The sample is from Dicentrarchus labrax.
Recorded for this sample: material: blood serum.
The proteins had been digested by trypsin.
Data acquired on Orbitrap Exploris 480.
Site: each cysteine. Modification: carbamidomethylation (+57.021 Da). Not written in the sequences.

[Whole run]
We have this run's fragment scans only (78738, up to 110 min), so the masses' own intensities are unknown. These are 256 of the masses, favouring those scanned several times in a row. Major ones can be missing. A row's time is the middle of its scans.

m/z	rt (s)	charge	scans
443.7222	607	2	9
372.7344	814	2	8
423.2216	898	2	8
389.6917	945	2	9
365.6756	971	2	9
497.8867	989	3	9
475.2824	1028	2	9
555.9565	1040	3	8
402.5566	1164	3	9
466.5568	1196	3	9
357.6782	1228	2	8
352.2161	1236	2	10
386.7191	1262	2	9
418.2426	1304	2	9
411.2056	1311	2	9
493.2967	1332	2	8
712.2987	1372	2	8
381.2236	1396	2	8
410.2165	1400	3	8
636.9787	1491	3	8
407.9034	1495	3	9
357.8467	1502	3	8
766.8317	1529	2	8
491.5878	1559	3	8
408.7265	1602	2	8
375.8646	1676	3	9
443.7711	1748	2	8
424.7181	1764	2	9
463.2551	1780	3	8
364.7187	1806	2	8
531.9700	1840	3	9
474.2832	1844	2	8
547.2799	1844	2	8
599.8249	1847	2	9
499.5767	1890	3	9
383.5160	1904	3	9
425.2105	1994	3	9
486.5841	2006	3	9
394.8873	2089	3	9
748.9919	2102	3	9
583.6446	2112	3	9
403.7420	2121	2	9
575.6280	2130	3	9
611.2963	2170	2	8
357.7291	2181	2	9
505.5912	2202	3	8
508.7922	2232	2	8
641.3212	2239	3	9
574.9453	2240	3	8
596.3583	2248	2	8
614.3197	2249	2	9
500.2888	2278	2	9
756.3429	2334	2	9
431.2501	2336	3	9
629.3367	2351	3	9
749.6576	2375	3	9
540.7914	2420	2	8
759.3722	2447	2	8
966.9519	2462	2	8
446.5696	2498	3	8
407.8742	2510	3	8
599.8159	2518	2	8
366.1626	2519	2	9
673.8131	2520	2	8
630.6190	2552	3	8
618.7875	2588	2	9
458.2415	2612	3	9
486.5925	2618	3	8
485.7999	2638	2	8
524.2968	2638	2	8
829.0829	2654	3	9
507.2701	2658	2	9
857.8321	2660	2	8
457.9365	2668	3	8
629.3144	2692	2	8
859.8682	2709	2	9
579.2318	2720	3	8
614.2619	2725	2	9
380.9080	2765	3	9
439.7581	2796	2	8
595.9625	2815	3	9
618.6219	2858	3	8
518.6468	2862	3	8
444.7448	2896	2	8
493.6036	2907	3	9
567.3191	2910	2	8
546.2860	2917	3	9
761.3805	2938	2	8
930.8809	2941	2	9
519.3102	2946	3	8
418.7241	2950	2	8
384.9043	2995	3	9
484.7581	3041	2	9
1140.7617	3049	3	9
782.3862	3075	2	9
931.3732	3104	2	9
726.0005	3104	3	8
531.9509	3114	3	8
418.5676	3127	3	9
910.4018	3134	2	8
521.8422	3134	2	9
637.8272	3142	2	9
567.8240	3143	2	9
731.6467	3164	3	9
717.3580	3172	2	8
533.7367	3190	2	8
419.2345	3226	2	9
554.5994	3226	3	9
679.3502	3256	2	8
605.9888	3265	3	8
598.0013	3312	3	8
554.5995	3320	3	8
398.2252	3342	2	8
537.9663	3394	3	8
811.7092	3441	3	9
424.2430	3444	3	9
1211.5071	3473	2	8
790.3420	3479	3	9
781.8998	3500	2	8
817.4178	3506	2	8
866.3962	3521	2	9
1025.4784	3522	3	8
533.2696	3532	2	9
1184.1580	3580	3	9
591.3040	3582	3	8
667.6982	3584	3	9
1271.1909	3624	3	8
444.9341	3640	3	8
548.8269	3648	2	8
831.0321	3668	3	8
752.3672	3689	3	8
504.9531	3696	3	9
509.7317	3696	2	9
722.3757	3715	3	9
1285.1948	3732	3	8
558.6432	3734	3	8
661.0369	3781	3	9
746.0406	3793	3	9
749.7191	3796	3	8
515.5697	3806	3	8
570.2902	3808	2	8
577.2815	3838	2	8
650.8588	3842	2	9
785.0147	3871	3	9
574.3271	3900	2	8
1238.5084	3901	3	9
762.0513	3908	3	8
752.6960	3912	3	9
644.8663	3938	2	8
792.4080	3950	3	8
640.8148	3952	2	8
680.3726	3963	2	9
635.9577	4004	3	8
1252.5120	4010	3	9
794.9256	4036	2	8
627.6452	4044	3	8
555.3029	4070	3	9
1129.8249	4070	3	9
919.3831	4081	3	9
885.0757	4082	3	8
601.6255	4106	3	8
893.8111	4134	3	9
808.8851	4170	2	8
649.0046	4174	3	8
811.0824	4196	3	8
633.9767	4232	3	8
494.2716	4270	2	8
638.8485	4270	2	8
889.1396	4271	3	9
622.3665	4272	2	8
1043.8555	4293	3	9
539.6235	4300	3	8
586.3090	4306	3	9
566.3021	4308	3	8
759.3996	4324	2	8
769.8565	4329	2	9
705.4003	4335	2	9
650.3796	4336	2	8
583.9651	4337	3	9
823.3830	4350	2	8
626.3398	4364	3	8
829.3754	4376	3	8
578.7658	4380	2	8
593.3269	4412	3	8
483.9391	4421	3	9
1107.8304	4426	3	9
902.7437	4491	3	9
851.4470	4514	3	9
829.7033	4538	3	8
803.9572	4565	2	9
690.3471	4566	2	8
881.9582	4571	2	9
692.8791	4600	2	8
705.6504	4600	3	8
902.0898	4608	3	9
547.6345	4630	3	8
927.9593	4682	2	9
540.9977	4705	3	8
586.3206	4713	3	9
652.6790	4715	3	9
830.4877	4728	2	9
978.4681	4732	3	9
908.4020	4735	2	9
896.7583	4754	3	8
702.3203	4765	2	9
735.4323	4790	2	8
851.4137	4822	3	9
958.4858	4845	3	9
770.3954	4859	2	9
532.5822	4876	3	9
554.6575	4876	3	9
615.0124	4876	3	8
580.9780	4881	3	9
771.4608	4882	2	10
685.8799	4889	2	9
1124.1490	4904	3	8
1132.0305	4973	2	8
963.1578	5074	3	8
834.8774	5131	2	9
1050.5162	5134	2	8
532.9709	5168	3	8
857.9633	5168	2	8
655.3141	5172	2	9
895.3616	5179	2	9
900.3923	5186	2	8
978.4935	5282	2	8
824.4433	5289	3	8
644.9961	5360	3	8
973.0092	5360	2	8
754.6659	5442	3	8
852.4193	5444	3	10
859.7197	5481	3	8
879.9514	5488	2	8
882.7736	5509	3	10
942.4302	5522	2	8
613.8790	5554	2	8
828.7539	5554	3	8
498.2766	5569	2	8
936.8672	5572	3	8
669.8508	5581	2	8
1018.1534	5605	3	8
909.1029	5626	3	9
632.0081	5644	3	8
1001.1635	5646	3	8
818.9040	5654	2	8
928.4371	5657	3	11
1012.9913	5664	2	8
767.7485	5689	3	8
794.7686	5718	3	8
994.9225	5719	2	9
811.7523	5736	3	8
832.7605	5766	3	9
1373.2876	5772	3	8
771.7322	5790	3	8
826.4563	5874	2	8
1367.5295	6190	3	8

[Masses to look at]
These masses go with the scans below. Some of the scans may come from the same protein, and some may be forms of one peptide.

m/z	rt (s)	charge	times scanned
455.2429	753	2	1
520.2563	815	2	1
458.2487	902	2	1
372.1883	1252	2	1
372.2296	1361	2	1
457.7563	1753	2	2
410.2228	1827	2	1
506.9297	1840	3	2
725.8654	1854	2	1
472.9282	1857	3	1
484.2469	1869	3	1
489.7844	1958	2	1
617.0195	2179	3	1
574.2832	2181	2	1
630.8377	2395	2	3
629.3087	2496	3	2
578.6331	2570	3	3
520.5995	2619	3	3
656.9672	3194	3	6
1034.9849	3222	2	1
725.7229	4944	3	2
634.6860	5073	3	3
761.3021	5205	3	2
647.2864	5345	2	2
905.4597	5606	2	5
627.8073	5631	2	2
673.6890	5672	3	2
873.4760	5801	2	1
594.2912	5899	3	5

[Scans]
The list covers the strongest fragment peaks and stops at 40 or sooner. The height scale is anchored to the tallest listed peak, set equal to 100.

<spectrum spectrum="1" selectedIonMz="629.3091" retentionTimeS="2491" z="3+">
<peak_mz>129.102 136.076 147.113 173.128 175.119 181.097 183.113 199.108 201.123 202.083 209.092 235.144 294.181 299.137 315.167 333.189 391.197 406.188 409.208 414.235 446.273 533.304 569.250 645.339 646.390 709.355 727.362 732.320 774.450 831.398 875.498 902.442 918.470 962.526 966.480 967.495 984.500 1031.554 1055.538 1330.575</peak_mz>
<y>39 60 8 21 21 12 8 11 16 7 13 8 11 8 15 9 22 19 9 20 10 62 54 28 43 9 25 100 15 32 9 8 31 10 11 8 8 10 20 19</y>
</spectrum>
Labelled peaks:
136.076  Imm-Y
173.128  a2
175.119  y1
183.113  b2-H2O
201.123  b2
202.083  internal SN
315.167  b3
406.188  y3
569.250  y4
732.320  y5
984.500  b9
1055.538  b10
1330.575  y11
Sequence: LSNLKPEDSAVYYCAR
Assignment confidence: 0.99
Competing matches: nothing close

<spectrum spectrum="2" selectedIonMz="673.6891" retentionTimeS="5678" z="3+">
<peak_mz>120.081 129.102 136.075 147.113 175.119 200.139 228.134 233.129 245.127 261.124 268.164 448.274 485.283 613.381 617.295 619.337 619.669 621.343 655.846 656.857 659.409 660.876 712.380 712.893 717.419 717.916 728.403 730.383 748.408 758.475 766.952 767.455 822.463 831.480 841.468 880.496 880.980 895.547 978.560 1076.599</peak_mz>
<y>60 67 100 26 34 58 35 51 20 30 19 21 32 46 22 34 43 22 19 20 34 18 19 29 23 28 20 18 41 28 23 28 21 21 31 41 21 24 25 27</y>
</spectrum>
Labelled peaks:
120.081  Imm-F
129.102  y1-H2O
136.075  Imm-Y
147.113  y1
200.139  y2-H2O
233.129  a2
261.124  b2
448.274  y8++
619.337  y16+++
619.669  y16+++ 13C
659.409  y6
758.475  y7
895.547  y8
Sequence: YPCGVWTLFHVLTVQAK
Assignment confidence: 0.90
Competing matches: nothing close

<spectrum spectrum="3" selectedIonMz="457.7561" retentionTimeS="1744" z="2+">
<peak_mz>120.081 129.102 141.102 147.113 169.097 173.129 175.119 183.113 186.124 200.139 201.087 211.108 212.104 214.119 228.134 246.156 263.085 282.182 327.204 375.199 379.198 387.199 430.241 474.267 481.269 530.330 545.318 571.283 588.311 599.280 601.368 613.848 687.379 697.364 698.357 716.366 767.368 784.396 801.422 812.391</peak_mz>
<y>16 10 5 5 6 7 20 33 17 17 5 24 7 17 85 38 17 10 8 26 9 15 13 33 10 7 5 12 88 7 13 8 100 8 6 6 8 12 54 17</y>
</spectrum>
Labelled peaks:
175.119  y1
186.124  internal NV-CO
200.139  a2
201.087  internal EA
211.108  b2-NH3
214.119  internal NV
228.134  b2
246.156  y2
327.204  b3
375.199  y3
474.267  y4
571.283  y5-NH3
588.311  y5
687.379  y6
784.396  y7-NH3
801.422  y7
Sequence: LNVNVEAR
Assignment confidence: 0.99
Competing matches: nothing close

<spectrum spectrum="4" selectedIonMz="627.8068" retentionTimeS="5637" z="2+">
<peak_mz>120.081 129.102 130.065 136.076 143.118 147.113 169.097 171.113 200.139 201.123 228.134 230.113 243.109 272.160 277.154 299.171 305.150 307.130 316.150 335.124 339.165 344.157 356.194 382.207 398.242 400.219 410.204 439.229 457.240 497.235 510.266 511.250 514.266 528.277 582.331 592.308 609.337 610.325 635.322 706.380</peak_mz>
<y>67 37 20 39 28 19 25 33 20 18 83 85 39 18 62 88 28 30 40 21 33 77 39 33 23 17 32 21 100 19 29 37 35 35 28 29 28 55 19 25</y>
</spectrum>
Labelled peaks: nothing assigned
Sequence: unidentified

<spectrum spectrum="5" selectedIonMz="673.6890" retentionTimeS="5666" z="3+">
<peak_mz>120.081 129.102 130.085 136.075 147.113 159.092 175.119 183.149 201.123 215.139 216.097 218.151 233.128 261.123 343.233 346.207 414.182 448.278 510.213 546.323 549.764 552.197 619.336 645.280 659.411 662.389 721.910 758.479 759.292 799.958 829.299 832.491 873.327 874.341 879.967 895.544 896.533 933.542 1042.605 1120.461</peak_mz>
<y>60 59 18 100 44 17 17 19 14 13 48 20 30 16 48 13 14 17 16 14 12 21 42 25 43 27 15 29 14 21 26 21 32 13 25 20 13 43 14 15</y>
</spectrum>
Same precursor as scan 2 and at about the same time. Recurring here: that scan's b2, y1, y6, y7, y8, y8++ and y16+++.
Labelled peaks:
120.081  Imm-F
129.102  y1-H2O
130.085  y1-NH3
136.075  Imm-Y
147.113  y1
159.092  Imm-W
201.123  y2-NH3
215.139  internal TL
218.151  y2
233.128  a2
261.123  b2
346.207  y3
414.182  internal PCGV
448.278  y8++
546.323  y5
619.336  y16+++
659.411  y6
721.910  y12++
758.479  y7
799.958  y14++
879.967  y15++
895.544  y8
1042.605  y9
Sequence: YPCGVWTLFHVLTVQAK
Assignment confidence: 0.99
Competing matches: nothing close

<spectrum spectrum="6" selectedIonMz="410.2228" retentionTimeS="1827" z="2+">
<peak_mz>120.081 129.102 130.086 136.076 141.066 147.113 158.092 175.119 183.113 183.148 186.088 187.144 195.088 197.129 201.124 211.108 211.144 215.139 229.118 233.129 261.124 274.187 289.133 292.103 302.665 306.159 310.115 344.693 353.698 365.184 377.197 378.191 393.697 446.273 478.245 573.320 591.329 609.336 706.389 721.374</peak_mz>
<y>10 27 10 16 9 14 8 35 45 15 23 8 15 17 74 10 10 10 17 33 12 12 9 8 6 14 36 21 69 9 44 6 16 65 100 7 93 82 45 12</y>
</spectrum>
Labelled peaks:
158.092  y1-NH3
175.119  y1
201.124  a2
211.108  b2-H2O
229.118  b2
289.133  y2-NH3
306.159  y2
377.197  y3
478.245  y4
573.320  y5-H2O
591.329  y5
Sequence: EVLTAMR
Assignment confidence: 0.99
Competing matches: nothing close

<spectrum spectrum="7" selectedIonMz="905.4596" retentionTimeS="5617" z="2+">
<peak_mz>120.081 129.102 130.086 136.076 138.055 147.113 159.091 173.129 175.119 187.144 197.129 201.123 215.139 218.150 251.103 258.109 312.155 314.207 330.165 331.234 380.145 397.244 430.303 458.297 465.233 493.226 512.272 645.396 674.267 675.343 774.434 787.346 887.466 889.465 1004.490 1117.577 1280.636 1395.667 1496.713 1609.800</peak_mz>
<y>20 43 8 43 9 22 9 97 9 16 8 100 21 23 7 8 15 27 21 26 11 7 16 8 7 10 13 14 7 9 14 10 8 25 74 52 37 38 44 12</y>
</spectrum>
Labelled peaks:
129.102  y1-H2O
130.086  y1-NH3
136.076  Imm-Y
147.113  y1
173.129  a2
187.144  internal LT-CO
197.129  internal LT-H2O
201.123  b2
215.139  internal LT
218.150  y2
312.155  internal LTD-H2O
314.207  b3
330.165  internal LTD
331.234  y3
380.145  internal TDY
397.244  b4-H2O
430.303  y4
493.226  internal LTDY
512.272  b5-H2O
645.396  y6
774.434  y7
889.465  y8
1004.490  y9
1117.577  y10
1280.636  y11
1395.667  y12
1496.713  y13
1609.800  y14
Sequence: SILTDYLDDESQVLAK
Assignment confidence: 0.99
Competing matches: nothing close

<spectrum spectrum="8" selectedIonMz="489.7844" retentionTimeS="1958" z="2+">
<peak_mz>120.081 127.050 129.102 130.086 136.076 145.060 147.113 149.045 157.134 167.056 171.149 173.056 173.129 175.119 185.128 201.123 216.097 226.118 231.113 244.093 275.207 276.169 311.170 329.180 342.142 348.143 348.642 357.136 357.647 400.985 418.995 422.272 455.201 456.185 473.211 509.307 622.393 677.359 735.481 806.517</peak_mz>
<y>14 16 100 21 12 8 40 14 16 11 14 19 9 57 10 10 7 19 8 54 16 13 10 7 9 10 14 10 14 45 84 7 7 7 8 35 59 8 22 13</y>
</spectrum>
Labelled peaks:
120.081  Imm-F
129.102  y1-H2O
130.086  y1-NH3
145.060  a2
147.113  y1
173.056  b2
216.097  a3
244.093  b3
275.207  y2
422.272  y3
509.307  y4
622.393  y5
735.481  y6
806.517  y7
Sequence: GDALISFKK
Assignment confidence: 0.99
Competing matches: nothing close

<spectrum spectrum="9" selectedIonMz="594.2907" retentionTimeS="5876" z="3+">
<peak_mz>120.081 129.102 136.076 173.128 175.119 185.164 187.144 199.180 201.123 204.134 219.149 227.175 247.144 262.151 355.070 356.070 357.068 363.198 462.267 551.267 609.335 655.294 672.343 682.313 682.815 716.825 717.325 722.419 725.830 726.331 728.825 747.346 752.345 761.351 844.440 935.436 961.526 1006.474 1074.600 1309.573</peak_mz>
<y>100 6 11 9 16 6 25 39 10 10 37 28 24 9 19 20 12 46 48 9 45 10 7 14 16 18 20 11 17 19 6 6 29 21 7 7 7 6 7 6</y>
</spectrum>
Labelled peaks: nothing assigned
Sequence: unassigned

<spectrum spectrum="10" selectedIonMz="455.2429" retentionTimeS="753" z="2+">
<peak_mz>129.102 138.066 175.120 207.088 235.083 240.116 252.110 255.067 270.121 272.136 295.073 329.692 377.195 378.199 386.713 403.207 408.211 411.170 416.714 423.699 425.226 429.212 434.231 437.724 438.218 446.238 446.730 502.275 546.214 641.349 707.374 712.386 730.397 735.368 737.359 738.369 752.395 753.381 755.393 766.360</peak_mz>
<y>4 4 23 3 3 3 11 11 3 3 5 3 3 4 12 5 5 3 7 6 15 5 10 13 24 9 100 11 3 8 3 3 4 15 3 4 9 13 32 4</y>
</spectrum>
Labelled peaks:
175.120  y1
235.083  b2-NH3
252.110  b2
272.136  y2-NH3
329.692  y5++
378.199  y6-NH3++
386.713  y6++
403.207  y3
408.211  b3
446.238  precursor-H2O++
446.730  precursor-NH3++
502.275  y4
641.349  y5-NH3
707.374  a6
735.368  b6
755.393  y6-NH3
Sequence: HNRVNNR
Assignment confidence: 0.99
Competing matches: nothing close

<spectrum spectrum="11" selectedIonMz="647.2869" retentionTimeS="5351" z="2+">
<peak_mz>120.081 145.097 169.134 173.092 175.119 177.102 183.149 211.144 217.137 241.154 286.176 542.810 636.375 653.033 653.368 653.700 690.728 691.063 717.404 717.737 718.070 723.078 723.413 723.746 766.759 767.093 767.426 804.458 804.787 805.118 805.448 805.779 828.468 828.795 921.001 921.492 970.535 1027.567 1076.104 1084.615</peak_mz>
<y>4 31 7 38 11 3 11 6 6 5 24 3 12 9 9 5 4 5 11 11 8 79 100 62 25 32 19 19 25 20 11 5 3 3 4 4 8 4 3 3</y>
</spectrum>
Labelled peaks: nothing assigned
Sequence: no reliable match

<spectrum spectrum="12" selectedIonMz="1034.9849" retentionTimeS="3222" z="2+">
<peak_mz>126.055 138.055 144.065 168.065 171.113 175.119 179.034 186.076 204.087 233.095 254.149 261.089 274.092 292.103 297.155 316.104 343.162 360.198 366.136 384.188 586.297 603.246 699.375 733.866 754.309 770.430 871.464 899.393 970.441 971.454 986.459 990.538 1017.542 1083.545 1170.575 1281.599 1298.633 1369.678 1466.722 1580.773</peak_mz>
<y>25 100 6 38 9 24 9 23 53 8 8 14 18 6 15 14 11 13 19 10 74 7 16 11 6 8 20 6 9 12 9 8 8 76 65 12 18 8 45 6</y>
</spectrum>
Labelled peaks:
175.119  y1
233.095  a2
261.089  b2
297.155  internal PAQ
343.162  internal LDN
360.198  y3
384.188  internal PAQS
586.297  y5
603.246  b5
699.375  y6
733.866  y14++
754.309  b7-NH3
871.464  y8
899.393  b8
1083.545  y10
1170.575  y11
1281.599  y12-NH3
1298.633  y12
1369.678  y13
1466.722  y14
1580.773  y15
Sequence: EMLDNPAQSPDTALPEGQR
Assignment confidence: 0.99
Competing matches: nothing close

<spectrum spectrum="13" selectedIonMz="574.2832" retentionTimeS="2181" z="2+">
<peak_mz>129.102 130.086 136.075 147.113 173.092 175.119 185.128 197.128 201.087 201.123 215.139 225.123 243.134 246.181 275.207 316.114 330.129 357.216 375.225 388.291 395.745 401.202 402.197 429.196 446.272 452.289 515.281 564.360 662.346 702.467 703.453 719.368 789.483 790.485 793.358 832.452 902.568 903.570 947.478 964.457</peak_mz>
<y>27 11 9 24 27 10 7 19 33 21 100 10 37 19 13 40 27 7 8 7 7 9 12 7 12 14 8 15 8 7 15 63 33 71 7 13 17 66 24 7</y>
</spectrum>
Labelled peaks:
173.092  a2
175.119  y1
201.087  b2
316.114  b3
401.202  a4
429.196  b4
446.272  y4
662.346  y6
719.368  y7
832.452  y8
947.478  y9
Sequence: AEDIGTDALSR
Assignment confidence: 0.99
Competing matches: nothing close

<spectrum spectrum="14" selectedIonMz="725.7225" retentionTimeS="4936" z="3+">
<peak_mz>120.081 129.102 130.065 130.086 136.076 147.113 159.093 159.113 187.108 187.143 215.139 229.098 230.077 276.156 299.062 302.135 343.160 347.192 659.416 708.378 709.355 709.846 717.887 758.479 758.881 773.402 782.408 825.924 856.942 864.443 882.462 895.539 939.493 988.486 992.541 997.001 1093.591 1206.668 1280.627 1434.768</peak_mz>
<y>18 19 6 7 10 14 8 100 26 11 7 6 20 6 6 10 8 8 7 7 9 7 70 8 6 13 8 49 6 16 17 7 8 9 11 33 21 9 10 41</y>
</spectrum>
Relative to scan 2, this peptide measures about 156.10 Da heavier. The peaks in common include scan 2's y1, y6, y7 and y8.
Labelled peaks:
120.081  Imm-F
129.102  y1-H2O
130.086  y1-NH3
136.076  Imm-Y
147.113  y1
159.093  Imm-W
659.416  y6
758.479  y7
758.881  b12++
856.942  b14-H2O++
895.539  y8
1280.627  b10
Sequence: RYPCGVWTLFHVLTVQAK
Assignment confidence: 0.60
Competing matches: nothing close

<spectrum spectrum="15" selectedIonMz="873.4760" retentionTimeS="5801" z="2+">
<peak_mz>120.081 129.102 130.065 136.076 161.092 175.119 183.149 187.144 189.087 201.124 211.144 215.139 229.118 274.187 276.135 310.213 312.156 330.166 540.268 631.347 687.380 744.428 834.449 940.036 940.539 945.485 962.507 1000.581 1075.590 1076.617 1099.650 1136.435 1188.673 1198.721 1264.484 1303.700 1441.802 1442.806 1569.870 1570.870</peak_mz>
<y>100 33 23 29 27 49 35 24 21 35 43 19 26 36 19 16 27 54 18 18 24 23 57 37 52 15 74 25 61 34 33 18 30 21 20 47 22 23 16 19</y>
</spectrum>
Labelled peaks:
120.081  Imm-F
175.119  y1
187.144  internal TL-CO
201.124  a2
215.139  internal TL
229.118  b2
274.187  y2
276.135  internal QF
312.156  b3-H2O
330.166  b3
540.268  b5-H2O
687.380  y6
834.449  y7
945.485  y8-NH3
962.507  y8
1075.590  y9
1188.673  y10
1303.700  y11
Sequence: EVTLDLLQFENVAVR
Assignment confidence: 0.99
Competing matches: nothing close

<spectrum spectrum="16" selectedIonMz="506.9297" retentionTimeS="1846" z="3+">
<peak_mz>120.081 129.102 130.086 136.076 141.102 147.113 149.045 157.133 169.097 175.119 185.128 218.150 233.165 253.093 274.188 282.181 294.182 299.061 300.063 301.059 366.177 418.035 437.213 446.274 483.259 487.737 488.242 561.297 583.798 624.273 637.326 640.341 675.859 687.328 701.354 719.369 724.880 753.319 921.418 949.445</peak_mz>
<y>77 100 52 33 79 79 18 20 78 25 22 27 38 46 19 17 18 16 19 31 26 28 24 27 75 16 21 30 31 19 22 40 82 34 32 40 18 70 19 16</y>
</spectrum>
Relative to scan 13, the neutral mass is about 371.22 Da heavier. Shared peaks include scan 13's y1, y4 and y7. Shifted by that mass: scan 13's b3 to 687.328 (b7 here).
Labelled peaks:
169.097  b2-H2O
175.119  y1
446.274  y4
561.297  y5
687.328  b7
701.354  y7-H2O
719.369  y7
Sequence: VSGKAEDIGTDALSR
Assignment confidence: 0.90
Competing matches: nothing close

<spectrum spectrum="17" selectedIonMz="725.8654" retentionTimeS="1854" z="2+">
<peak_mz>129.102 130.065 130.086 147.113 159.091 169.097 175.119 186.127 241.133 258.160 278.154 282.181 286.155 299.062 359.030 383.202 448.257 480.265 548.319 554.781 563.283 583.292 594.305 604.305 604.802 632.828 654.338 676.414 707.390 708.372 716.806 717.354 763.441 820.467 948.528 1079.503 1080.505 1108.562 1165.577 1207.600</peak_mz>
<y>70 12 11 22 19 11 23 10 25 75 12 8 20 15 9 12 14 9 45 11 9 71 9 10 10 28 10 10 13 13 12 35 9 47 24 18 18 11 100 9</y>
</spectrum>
Labelled peaks:
159.091  Imm-W
175.119  y1
258.160  a2
286.155  b2
548.319  y4
554.781  y9++
583.292  y10++
632.828  y11++
676.414  y5
717.354  precursor-NH3++
763.441  y6
820.467  y7
948.528  y8
1108.562  y9
1165.577  y10
Sequence: WVGCQGSKPYLR
Assignment confidence: 0.99
Competing matches: nothing close

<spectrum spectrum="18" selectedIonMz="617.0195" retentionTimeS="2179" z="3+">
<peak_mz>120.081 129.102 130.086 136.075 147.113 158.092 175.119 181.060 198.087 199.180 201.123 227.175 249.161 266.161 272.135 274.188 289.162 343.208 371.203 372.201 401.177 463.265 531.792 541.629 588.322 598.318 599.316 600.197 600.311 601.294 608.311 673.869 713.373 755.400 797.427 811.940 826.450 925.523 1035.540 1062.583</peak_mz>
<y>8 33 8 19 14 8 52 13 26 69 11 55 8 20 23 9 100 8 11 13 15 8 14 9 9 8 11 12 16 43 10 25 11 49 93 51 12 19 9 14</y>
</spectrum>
Labelled peaks:
136.075  Imm-Y
158.092  y1-NH3
175.119  y1
199.180  a2
227.175  b2
266.161  internal HK
343.208  y3
463.265  y10++
531.792  y11++
541.629  y16+++
673.869  y14++
755.400  y15++
797.427  y9
811.940  y16++
925.523  y10
1062.583  y11
Sequence: LLIYNGIHKPSGGGVPAR
Assignment confidence: 0.90
Competing matches: nothing close

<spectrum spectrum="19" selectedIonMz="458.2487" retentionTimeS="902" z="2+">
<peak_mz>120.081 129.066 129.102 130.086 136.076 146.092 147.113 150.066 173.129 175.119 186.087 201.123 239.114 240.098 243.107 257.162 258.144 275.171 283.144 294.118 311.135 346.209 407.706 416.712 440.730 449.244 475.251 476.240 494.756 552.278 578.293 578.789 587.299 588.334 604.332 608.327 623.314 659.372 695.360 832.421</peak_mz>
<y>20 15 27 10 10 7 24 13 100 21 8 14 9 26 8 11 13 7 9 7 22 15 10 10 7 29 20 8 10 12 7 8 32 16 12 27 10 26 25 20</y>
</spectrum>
Labelled peaks:
129.102  y1-H2O
130.086  y1-NH3
147.113  y1
239.114  b2-H2O
240.098  b2-NH3
257.162  y2-H2O
258.144  y2-NH3
275.171  y2
311.135  b3-NH3
346.209  y3
449.244  precursor-H2O++
475.251  y4
552.278  b5-H2O
588.334  y5
623.314  b6-H2O
659.372  y6
Sequence: QQALEAQK
Assignment confidence: 0.98
Competing matches: nothing close

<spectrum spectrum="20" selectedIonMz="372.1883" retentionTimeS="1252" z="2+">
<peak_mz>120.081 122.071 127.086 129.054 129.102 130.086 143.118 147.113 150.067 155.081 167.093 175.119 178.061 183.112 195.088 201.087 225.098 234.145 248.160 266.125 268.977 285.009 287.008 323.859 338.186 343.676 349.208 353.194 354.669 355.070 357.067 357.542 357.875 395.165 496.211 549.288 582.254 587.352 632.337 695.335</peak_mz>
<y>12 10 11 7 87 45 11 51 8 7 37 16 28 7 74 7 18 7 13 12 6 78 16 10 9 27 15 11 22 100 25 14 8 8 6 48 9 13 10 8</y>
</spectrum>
Labelled peaks:
129.102  y1-H2O
130.086  y1-NH3
147.113  y1
167.093  a2
195.088  b2
248.160  y2
266.125  b3
343.676  y6++
496.211  b5
549.288  y5
Sequence: GHATETK
Assignment confidence: 0.90
Competing matches: GHAETTK, probability 0.05

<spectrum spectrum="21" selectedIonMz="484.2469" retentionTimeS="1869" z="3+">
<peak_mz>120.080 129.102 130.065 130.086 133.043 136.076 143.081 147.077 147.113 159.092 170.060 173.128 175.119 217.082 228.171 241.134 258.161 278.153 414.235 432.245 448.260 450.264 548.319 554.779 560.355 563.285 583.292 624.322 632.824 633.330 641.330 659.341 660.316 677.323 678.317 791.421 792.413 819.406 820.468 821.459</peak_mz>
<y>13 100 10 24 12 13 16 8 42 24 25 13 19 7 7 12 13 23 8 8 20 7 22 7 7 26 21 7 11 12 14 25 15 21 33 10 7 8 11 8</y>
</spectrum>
Same neutral mass as scan 17, in a different charge state and at about the same time. Recurring here: that scan's y1, y4, y7, y9++, y10++ and y11++.
Labelled peaks:
133.043  Imm-C(cam)
136.076  Imm-Y
159.092  Imm-W
175.119  y1
258.161  a2
548.319  y4
554.779  y9++
583.292  y10++
632.824  y11++
633.330  y11++ 13C
820.468  y7
Sequence: WVGCQGSKPYLR
Assignment confidence: 0.99
Competing matches: nothing close

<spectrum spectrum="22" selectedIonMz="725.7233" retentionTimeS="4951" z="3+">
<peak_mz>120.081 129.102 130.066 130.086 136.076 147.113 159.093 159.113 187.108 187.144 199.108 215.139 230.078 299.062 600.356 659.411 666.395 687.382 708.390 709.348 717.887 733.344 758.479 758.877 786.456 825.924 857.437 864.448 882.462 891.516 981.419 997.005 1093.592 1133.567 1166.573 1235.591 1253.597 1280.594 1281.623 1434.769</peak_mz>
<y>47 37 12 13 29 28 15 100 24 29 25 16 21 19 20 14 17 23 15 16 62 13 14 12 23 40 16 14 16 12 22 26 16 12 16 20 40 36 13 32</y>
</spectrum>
Relative to scan 2, this peptide measures about 156.10 Da heavier. Recurring here: that scan's y1, y6 and y7.
Labelled peaks:
120.081  Imm-F
129.102  y1-H2O
130.086  y1-NH3
136.076  Imm-Y
147.113  y1
159.093  Imm-W
659.411  y6
709.348  b11++
733.344  b6
758.479  y7
758.877  b12++
857.437  b14-NH3++
1133.567  b9
Sequence: RYPCGVWTLFHVLTVQAK
Assignment confidence: 0.90
Competing matches: nothing close

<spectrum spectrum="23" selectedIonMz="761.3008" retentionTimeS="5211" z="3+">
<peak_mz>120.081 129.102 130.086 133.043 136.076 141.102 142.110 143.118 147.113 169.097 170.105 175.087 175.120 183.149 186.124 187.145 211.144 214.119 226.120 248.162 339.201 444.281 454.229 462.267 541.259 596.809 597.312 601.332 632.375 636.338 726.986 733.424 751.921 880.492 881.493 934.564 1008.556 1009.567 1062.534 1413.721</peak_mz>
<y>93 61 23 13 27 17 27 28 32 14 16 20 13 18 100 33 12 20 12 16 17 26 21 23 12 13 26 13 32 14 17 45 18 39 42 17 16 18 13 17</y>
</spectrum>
Labelled peaks: nothing assigned
Sequence: unidentified

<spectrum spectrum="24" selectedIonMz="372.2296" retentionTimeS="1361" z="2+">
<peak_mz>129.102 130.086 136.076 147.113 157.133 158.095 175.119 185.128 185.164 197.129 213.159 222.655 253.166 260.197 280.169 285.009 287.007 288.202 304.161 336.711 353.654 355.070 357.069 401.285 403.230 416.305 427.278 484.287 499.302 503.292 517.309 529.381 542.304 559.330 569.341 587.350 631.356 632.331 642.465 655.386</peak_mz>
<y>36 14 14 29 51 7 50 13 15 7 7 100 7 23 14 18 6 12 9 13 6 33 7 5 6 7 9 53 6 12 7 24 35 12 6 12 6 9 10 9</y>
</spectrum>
Labelled peaks: nothing assigned
Sequence: unassigned

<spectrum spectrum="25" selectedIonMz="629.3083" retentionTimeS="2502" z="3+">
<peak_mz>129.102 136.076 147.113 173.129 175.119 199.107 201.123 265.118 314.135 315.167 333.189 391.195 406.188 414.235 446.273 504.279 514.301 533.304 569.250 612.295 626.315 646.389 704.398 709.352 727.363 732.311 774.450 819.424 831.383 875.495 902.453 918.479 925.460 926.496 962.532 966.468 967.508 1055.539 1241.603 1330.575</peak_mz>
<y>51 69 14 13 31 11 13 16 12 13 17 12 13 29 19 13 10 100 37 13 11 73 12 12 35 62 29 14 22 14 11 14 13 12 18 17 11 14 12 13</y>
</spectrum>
Same precursor as scan 1 and at about the same time. Recurring here: that scan's b2, b3, b10, y1, y3, y4, y5 and y11.
Labelled peaks:
136.076  Imm-Y
173.129  a2
175.119  y1
201.123  b2
315.167  b3
406.188  y3
569.250  y4
732.311  y5
831.383  y6
1055.539  b10
1330.575  y11
Sequence: LSNLKPEDSAVYYCAR
Assignment confidence: 0.99
Competing matches: nothing close

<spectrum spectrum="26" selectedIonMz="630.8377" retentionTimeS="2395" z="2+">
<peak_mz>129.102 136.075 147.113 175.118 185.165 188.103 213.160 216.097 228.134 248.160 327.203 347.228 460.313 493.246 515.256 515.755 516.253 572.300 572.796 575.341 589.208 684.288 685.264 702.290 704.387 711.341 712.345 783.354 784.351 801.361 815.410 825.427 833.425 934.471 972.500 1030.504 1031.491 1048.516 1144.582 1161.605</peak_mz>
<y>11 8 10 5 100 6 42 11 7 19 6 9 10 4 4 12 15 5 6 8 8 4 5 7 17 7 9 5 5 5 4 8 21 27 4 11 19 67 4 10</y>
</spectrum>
Labelled peaks:
129.102  y1-H2O
147.113  y1
185.165  a2
188.103  internal NT-CO
213.160  b2
216.097  internal NT
228.134  internal LN
248.160  y2
327.203  b3
347.228  y3
460.313  y4
515.755  y9-H2O++
516.253  y9-NH3++
572.300  y10-H2O++
572.796  y10-NH3++
575.341  y5
704.387  y6
783.354  b7-H2O
801.361  b7
815.410  y7-H2O
833.425  y7
934.471  y8
1030.504  y9-H2O
1031.491  y9-NH3
1048.516  y9
1144.582  y10-NH3
1161.605  y10
Sequence: VLNTEEDLVTK
Assignment confidence: 0.99
Competing matches: nothing close

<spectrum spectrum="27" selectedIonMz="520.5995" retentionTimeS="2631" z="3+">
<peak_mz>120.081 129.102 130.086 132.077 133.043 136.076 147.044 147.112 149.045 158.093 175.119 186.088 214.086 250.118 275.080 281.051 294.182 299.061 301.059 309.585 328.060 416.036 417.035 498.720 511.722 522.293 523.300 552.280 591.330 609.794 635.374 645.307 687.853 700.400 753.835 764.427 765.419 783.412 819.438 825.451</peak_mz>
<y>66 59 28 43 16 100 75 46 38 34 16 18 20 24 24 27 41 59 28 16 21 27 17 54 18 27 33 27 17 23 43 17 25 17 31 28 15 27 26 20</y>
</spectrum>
Labelled peaks:
158.093  a2
175.119  y1
186.088  b2
591.330  y5
687.853  y13++
819.438  y7
Sequence: NAGGTDPKEVLTAMR
Assignment confidence: 0.90
Competing matches: nothing close

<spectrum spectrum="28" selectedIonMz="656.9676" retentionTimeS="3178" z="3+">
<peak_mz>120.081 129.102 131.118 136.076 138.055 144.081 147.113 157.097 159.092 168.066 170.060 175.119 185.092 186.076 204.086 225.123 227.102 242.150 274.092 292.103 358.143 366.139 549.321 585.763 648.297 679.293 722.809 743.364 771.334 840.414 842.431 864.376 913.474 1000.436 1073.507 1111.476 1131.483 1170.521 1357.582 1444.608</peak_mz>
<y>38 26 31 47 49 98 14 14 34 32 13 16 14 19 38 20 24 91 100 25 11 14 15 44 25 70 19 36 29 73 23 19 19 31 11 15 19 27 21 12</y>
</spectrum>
Labelled peaks:
159.092  Imm-W
175.119  y1
225.123  b2-NH3
242.150  b2
358.143  internal PEM
679.293  y11++
722.809  y12++
743.364  y6
771.334  y13++
840.414  y7
864.376  y14++
1000.436  y8
1111.476  b9-H2O
1131.483  y9
1357.582  y11
1444.608  y12
Sequence: IQWPSPEMCPACHTVR
Assignment confidence: 0.99
Competing matches: nothing close

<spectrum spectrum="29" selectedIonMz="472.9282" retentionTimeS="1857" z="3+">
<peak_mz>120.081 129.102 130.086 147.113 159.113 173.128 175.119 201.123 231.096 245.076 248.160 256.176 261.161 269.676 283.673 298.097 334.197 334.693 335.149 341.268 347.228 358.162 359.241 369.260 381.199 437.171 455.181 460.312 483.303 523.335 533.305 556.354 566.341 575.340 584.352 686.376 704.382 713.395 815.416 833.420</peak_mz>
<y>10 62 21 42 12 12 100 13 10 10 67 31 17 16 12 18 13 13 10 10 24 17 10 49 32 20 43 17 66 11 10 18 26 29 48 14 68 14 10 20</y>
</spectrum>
Against scan 26, the neutral mass is about 156.10 Da heavier. Recurring here: that scan's y1, y2, y3, y4, y5, y6 and y7. Moved by the same mass: scan 26's b2 to 369.260 (b3 here), b3 to 483.303 (b4 here).
Labelled peaks:
120.081  b2-NH3++
129.102  y1-H2O
130.086  y1-NH3
147.113  y1
173.128  internal VT-CO
201.123  internal VT
231.096  internal TE
245.076  internal ED
248.160  y2
256.176  b2
283.673  b5-H2O++
341.268  a3
347.228  y3
358.162  internal EDL
369.260  b3
460.312  y4
483.303  b4
556.354  a5
566.341  b5-H2O
575.340  y5
584.352  b5
686.376  y6-H2O
704.382  y6
713.395  b6
815.416  y7-H2O
833.420  y7
Sequence: RVLNTEEDLVTK
Assignment confidence: 0.99
Competing matches: nothing close

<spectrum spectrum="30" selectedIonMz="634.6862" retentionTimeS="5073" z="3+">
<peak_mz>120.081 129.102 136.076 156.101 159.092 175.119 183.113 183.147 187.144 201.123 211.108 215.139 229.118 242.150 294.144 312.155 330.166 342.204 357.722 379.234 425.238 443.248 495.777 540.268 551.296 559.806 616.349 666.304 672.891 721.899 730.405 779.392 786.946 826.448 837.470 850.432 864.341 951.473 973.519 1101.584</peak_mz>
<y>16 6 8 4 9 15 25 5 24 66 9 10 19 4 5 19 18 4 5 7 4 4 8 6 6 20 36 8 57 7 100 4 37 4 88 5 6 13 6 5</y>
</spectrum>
Compared with scan 15, the neutral mass is about 156.10 Da heavier. The peaks in common include that scan's b2, b3 and y1.
Labelled peaks:
120.081  Imm-F
175.119  y1
187.144  internal TL-CO
201.123  a2
211.108  b2-H2O
215.139  internal TL
229.118  b2
242.150  internal LQ
312.155  b3-H2O
330.166  b3
342.204  internal LDL
357.722  y6++
425.238  b4-H2O
443.248  b4
495.777  y8++
540.268  b5-H2O
551.296  y9-NH3++
559.806  y9++
616.349  y10++
672.891  y11++
730.405  y12++
786.946  y13++
826.448  y7-NH3
837.470  y14++
973.519  y8-NH3
1101.584  y9-NH3
Sequence: EVTLDLLQFENVAVRR
Assignment confidence: 0.99
Competing matches: nothing close

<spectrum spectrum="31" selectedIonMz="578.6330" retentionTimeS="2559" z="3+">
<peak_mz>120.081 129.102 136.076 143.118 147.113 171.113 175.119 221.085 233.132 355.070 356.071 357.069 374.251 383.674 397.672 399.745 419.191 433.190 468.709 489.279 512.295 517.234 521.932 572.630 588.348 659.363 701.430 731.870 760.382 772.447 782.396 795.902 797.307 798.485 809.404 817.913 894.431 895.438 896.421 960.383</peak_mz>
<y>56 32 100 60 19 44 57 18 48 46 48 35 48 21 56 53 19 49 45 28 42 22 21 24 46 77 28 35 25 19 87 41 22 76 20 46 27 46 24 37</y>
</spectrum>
Labelled peaks:
129.102  y1-H2O
147.113  y1
399.745  y7++
468.709  b9++
517.234  b10++
572.630  precursor-H2O+++
588.348  y5
701.430  y6
798.485  y7
Sequence: DCKTVTSGSPLNAQKK
Assignment confidence: 0.85
Competing matches: nothing close

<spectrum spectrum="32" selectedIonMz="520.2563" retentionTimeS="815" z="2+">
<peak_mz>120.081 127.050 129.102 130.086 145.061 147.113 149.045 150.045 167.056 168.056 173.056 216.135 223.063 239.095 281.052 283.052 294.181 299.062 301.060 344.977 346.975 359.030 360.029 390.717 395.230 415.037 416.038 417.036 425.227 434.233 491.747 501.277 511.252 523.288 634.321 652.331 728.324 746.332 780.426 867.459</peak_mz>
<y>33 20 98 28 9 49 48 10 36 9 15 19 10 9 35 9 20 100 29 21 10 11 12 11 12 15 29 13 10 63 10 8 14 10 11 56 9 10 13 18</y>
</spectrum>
Labelled peaks:
120.081  Imm-F
129.102  y1-H2O
130.086  y1-NH3
145.061  a2
147.113  y1
173.056  b2
216.135  internal SK
294.181  y2
390.717  y6++
395.230  y3
425.227  y7-H2O++
434.233  y7++
491.747  y8++
511.252  precursor-H2O++
523.288  y4
634.321  y5-H2O
652.331  y5
728.324  b7-H2O
746.332  b7
780.426  y6
867.459  y7
Sequence: GDSKEQTFK
Assignment confidence: 0.99
Competing matches: nothing close

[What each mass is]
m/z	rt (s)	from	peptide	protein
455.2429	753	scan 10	HNRVNNR	qsox1
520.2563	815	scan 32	GDSKEQTFK	qsox1
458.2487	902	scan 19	QQALEAQK	qsox1
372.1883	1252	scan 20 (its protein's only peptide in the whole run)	GHATETK	DUF4585 domain-containing protein (A0A8C4DL61) (rests on one peptide)
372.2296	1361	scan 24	unknown	-
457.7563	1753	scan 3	LNVNVEAR	qsox1
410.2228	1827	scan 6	EVLTAMR	qsox1
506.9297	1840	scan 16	VSGKAEDIGTDALSR	MN-Alpha2 (A0A1L6V006)
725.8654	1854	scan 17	WVGCQGSKPYLR	qsox1
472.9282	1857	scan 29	RVLNTEEDLVTK	qsox1
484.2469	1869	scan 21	WVGCQGSKPYLR	qsox1
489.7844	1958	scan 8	GDALISFKK	qsox1
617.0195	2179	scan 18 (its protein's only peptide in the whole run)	LLIYNGIHKPSGGGVPAR	Ig-like domain-containing protein (A0A8P4KIJ5) (rests on one peptide)
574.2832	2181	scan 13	AEDIGTDALSR	MN-Alpha2 (A0A1L6V006)
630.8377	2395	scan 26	VLNTEEDLVTK	qsox1
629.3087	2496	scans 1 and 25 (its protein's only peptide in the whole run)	LSNLKPEDSAVYYCAR	Ig-like domain-containing protein (A0A8C4E3E8) (rests on one peptide)
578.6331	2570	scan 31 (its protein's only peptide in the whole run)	DCKTVTSGSPLNAQKK	PiggyBac transposable element-derived protein domain-containing protein (A0A8C4GR36) (rests on one peptide)
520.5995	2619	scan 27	NAGGTDPKEVLTAMR	qsox1
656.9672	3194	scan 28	IQWPSPEMCPACHTVR	qsox1
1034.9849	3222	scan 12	EMLDNPAQSPDTALPEGQR	qsox1
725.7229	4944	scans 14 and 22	RYPCGVWTLFHVLTVQAK	qsox1
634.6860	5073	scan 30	EVTLDLLQFENVAVRR	qsox1
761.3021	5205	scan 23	unknown	-
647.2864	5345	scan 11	unknown	-
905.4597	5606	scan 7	SILTDYLDDESQVLAK	qsox1
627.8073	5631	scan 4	unknown	-
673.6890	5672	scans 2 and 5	YPCGVWTLFHVLTVQAK	qsox1
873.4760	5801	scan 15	EVTLDLLQFENVAVR	qsox1
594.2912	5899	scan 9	unknown	-

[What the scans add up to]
- Scans 2, 3, 5, 6, 7, 8, 10, 12, 15, 17, 19, 21, 22, 26, 27, 28, 29, 30 and 32: 17 peptides of Sulfhydryl oxidase (qsox1, A0A8C4HSY1). These scans cover residues 139-147, 212-238, 259-266, 334-342, 383-446, 487-493, 507-522, 546-561 and 569-576 of its 816 residues. Scan 14 may belong here too.
- Scans 13 and 16: 2 peptides of MN-Alpha2 (A0A1L6V006). These scans cover residues 18-32 of its 143 residues.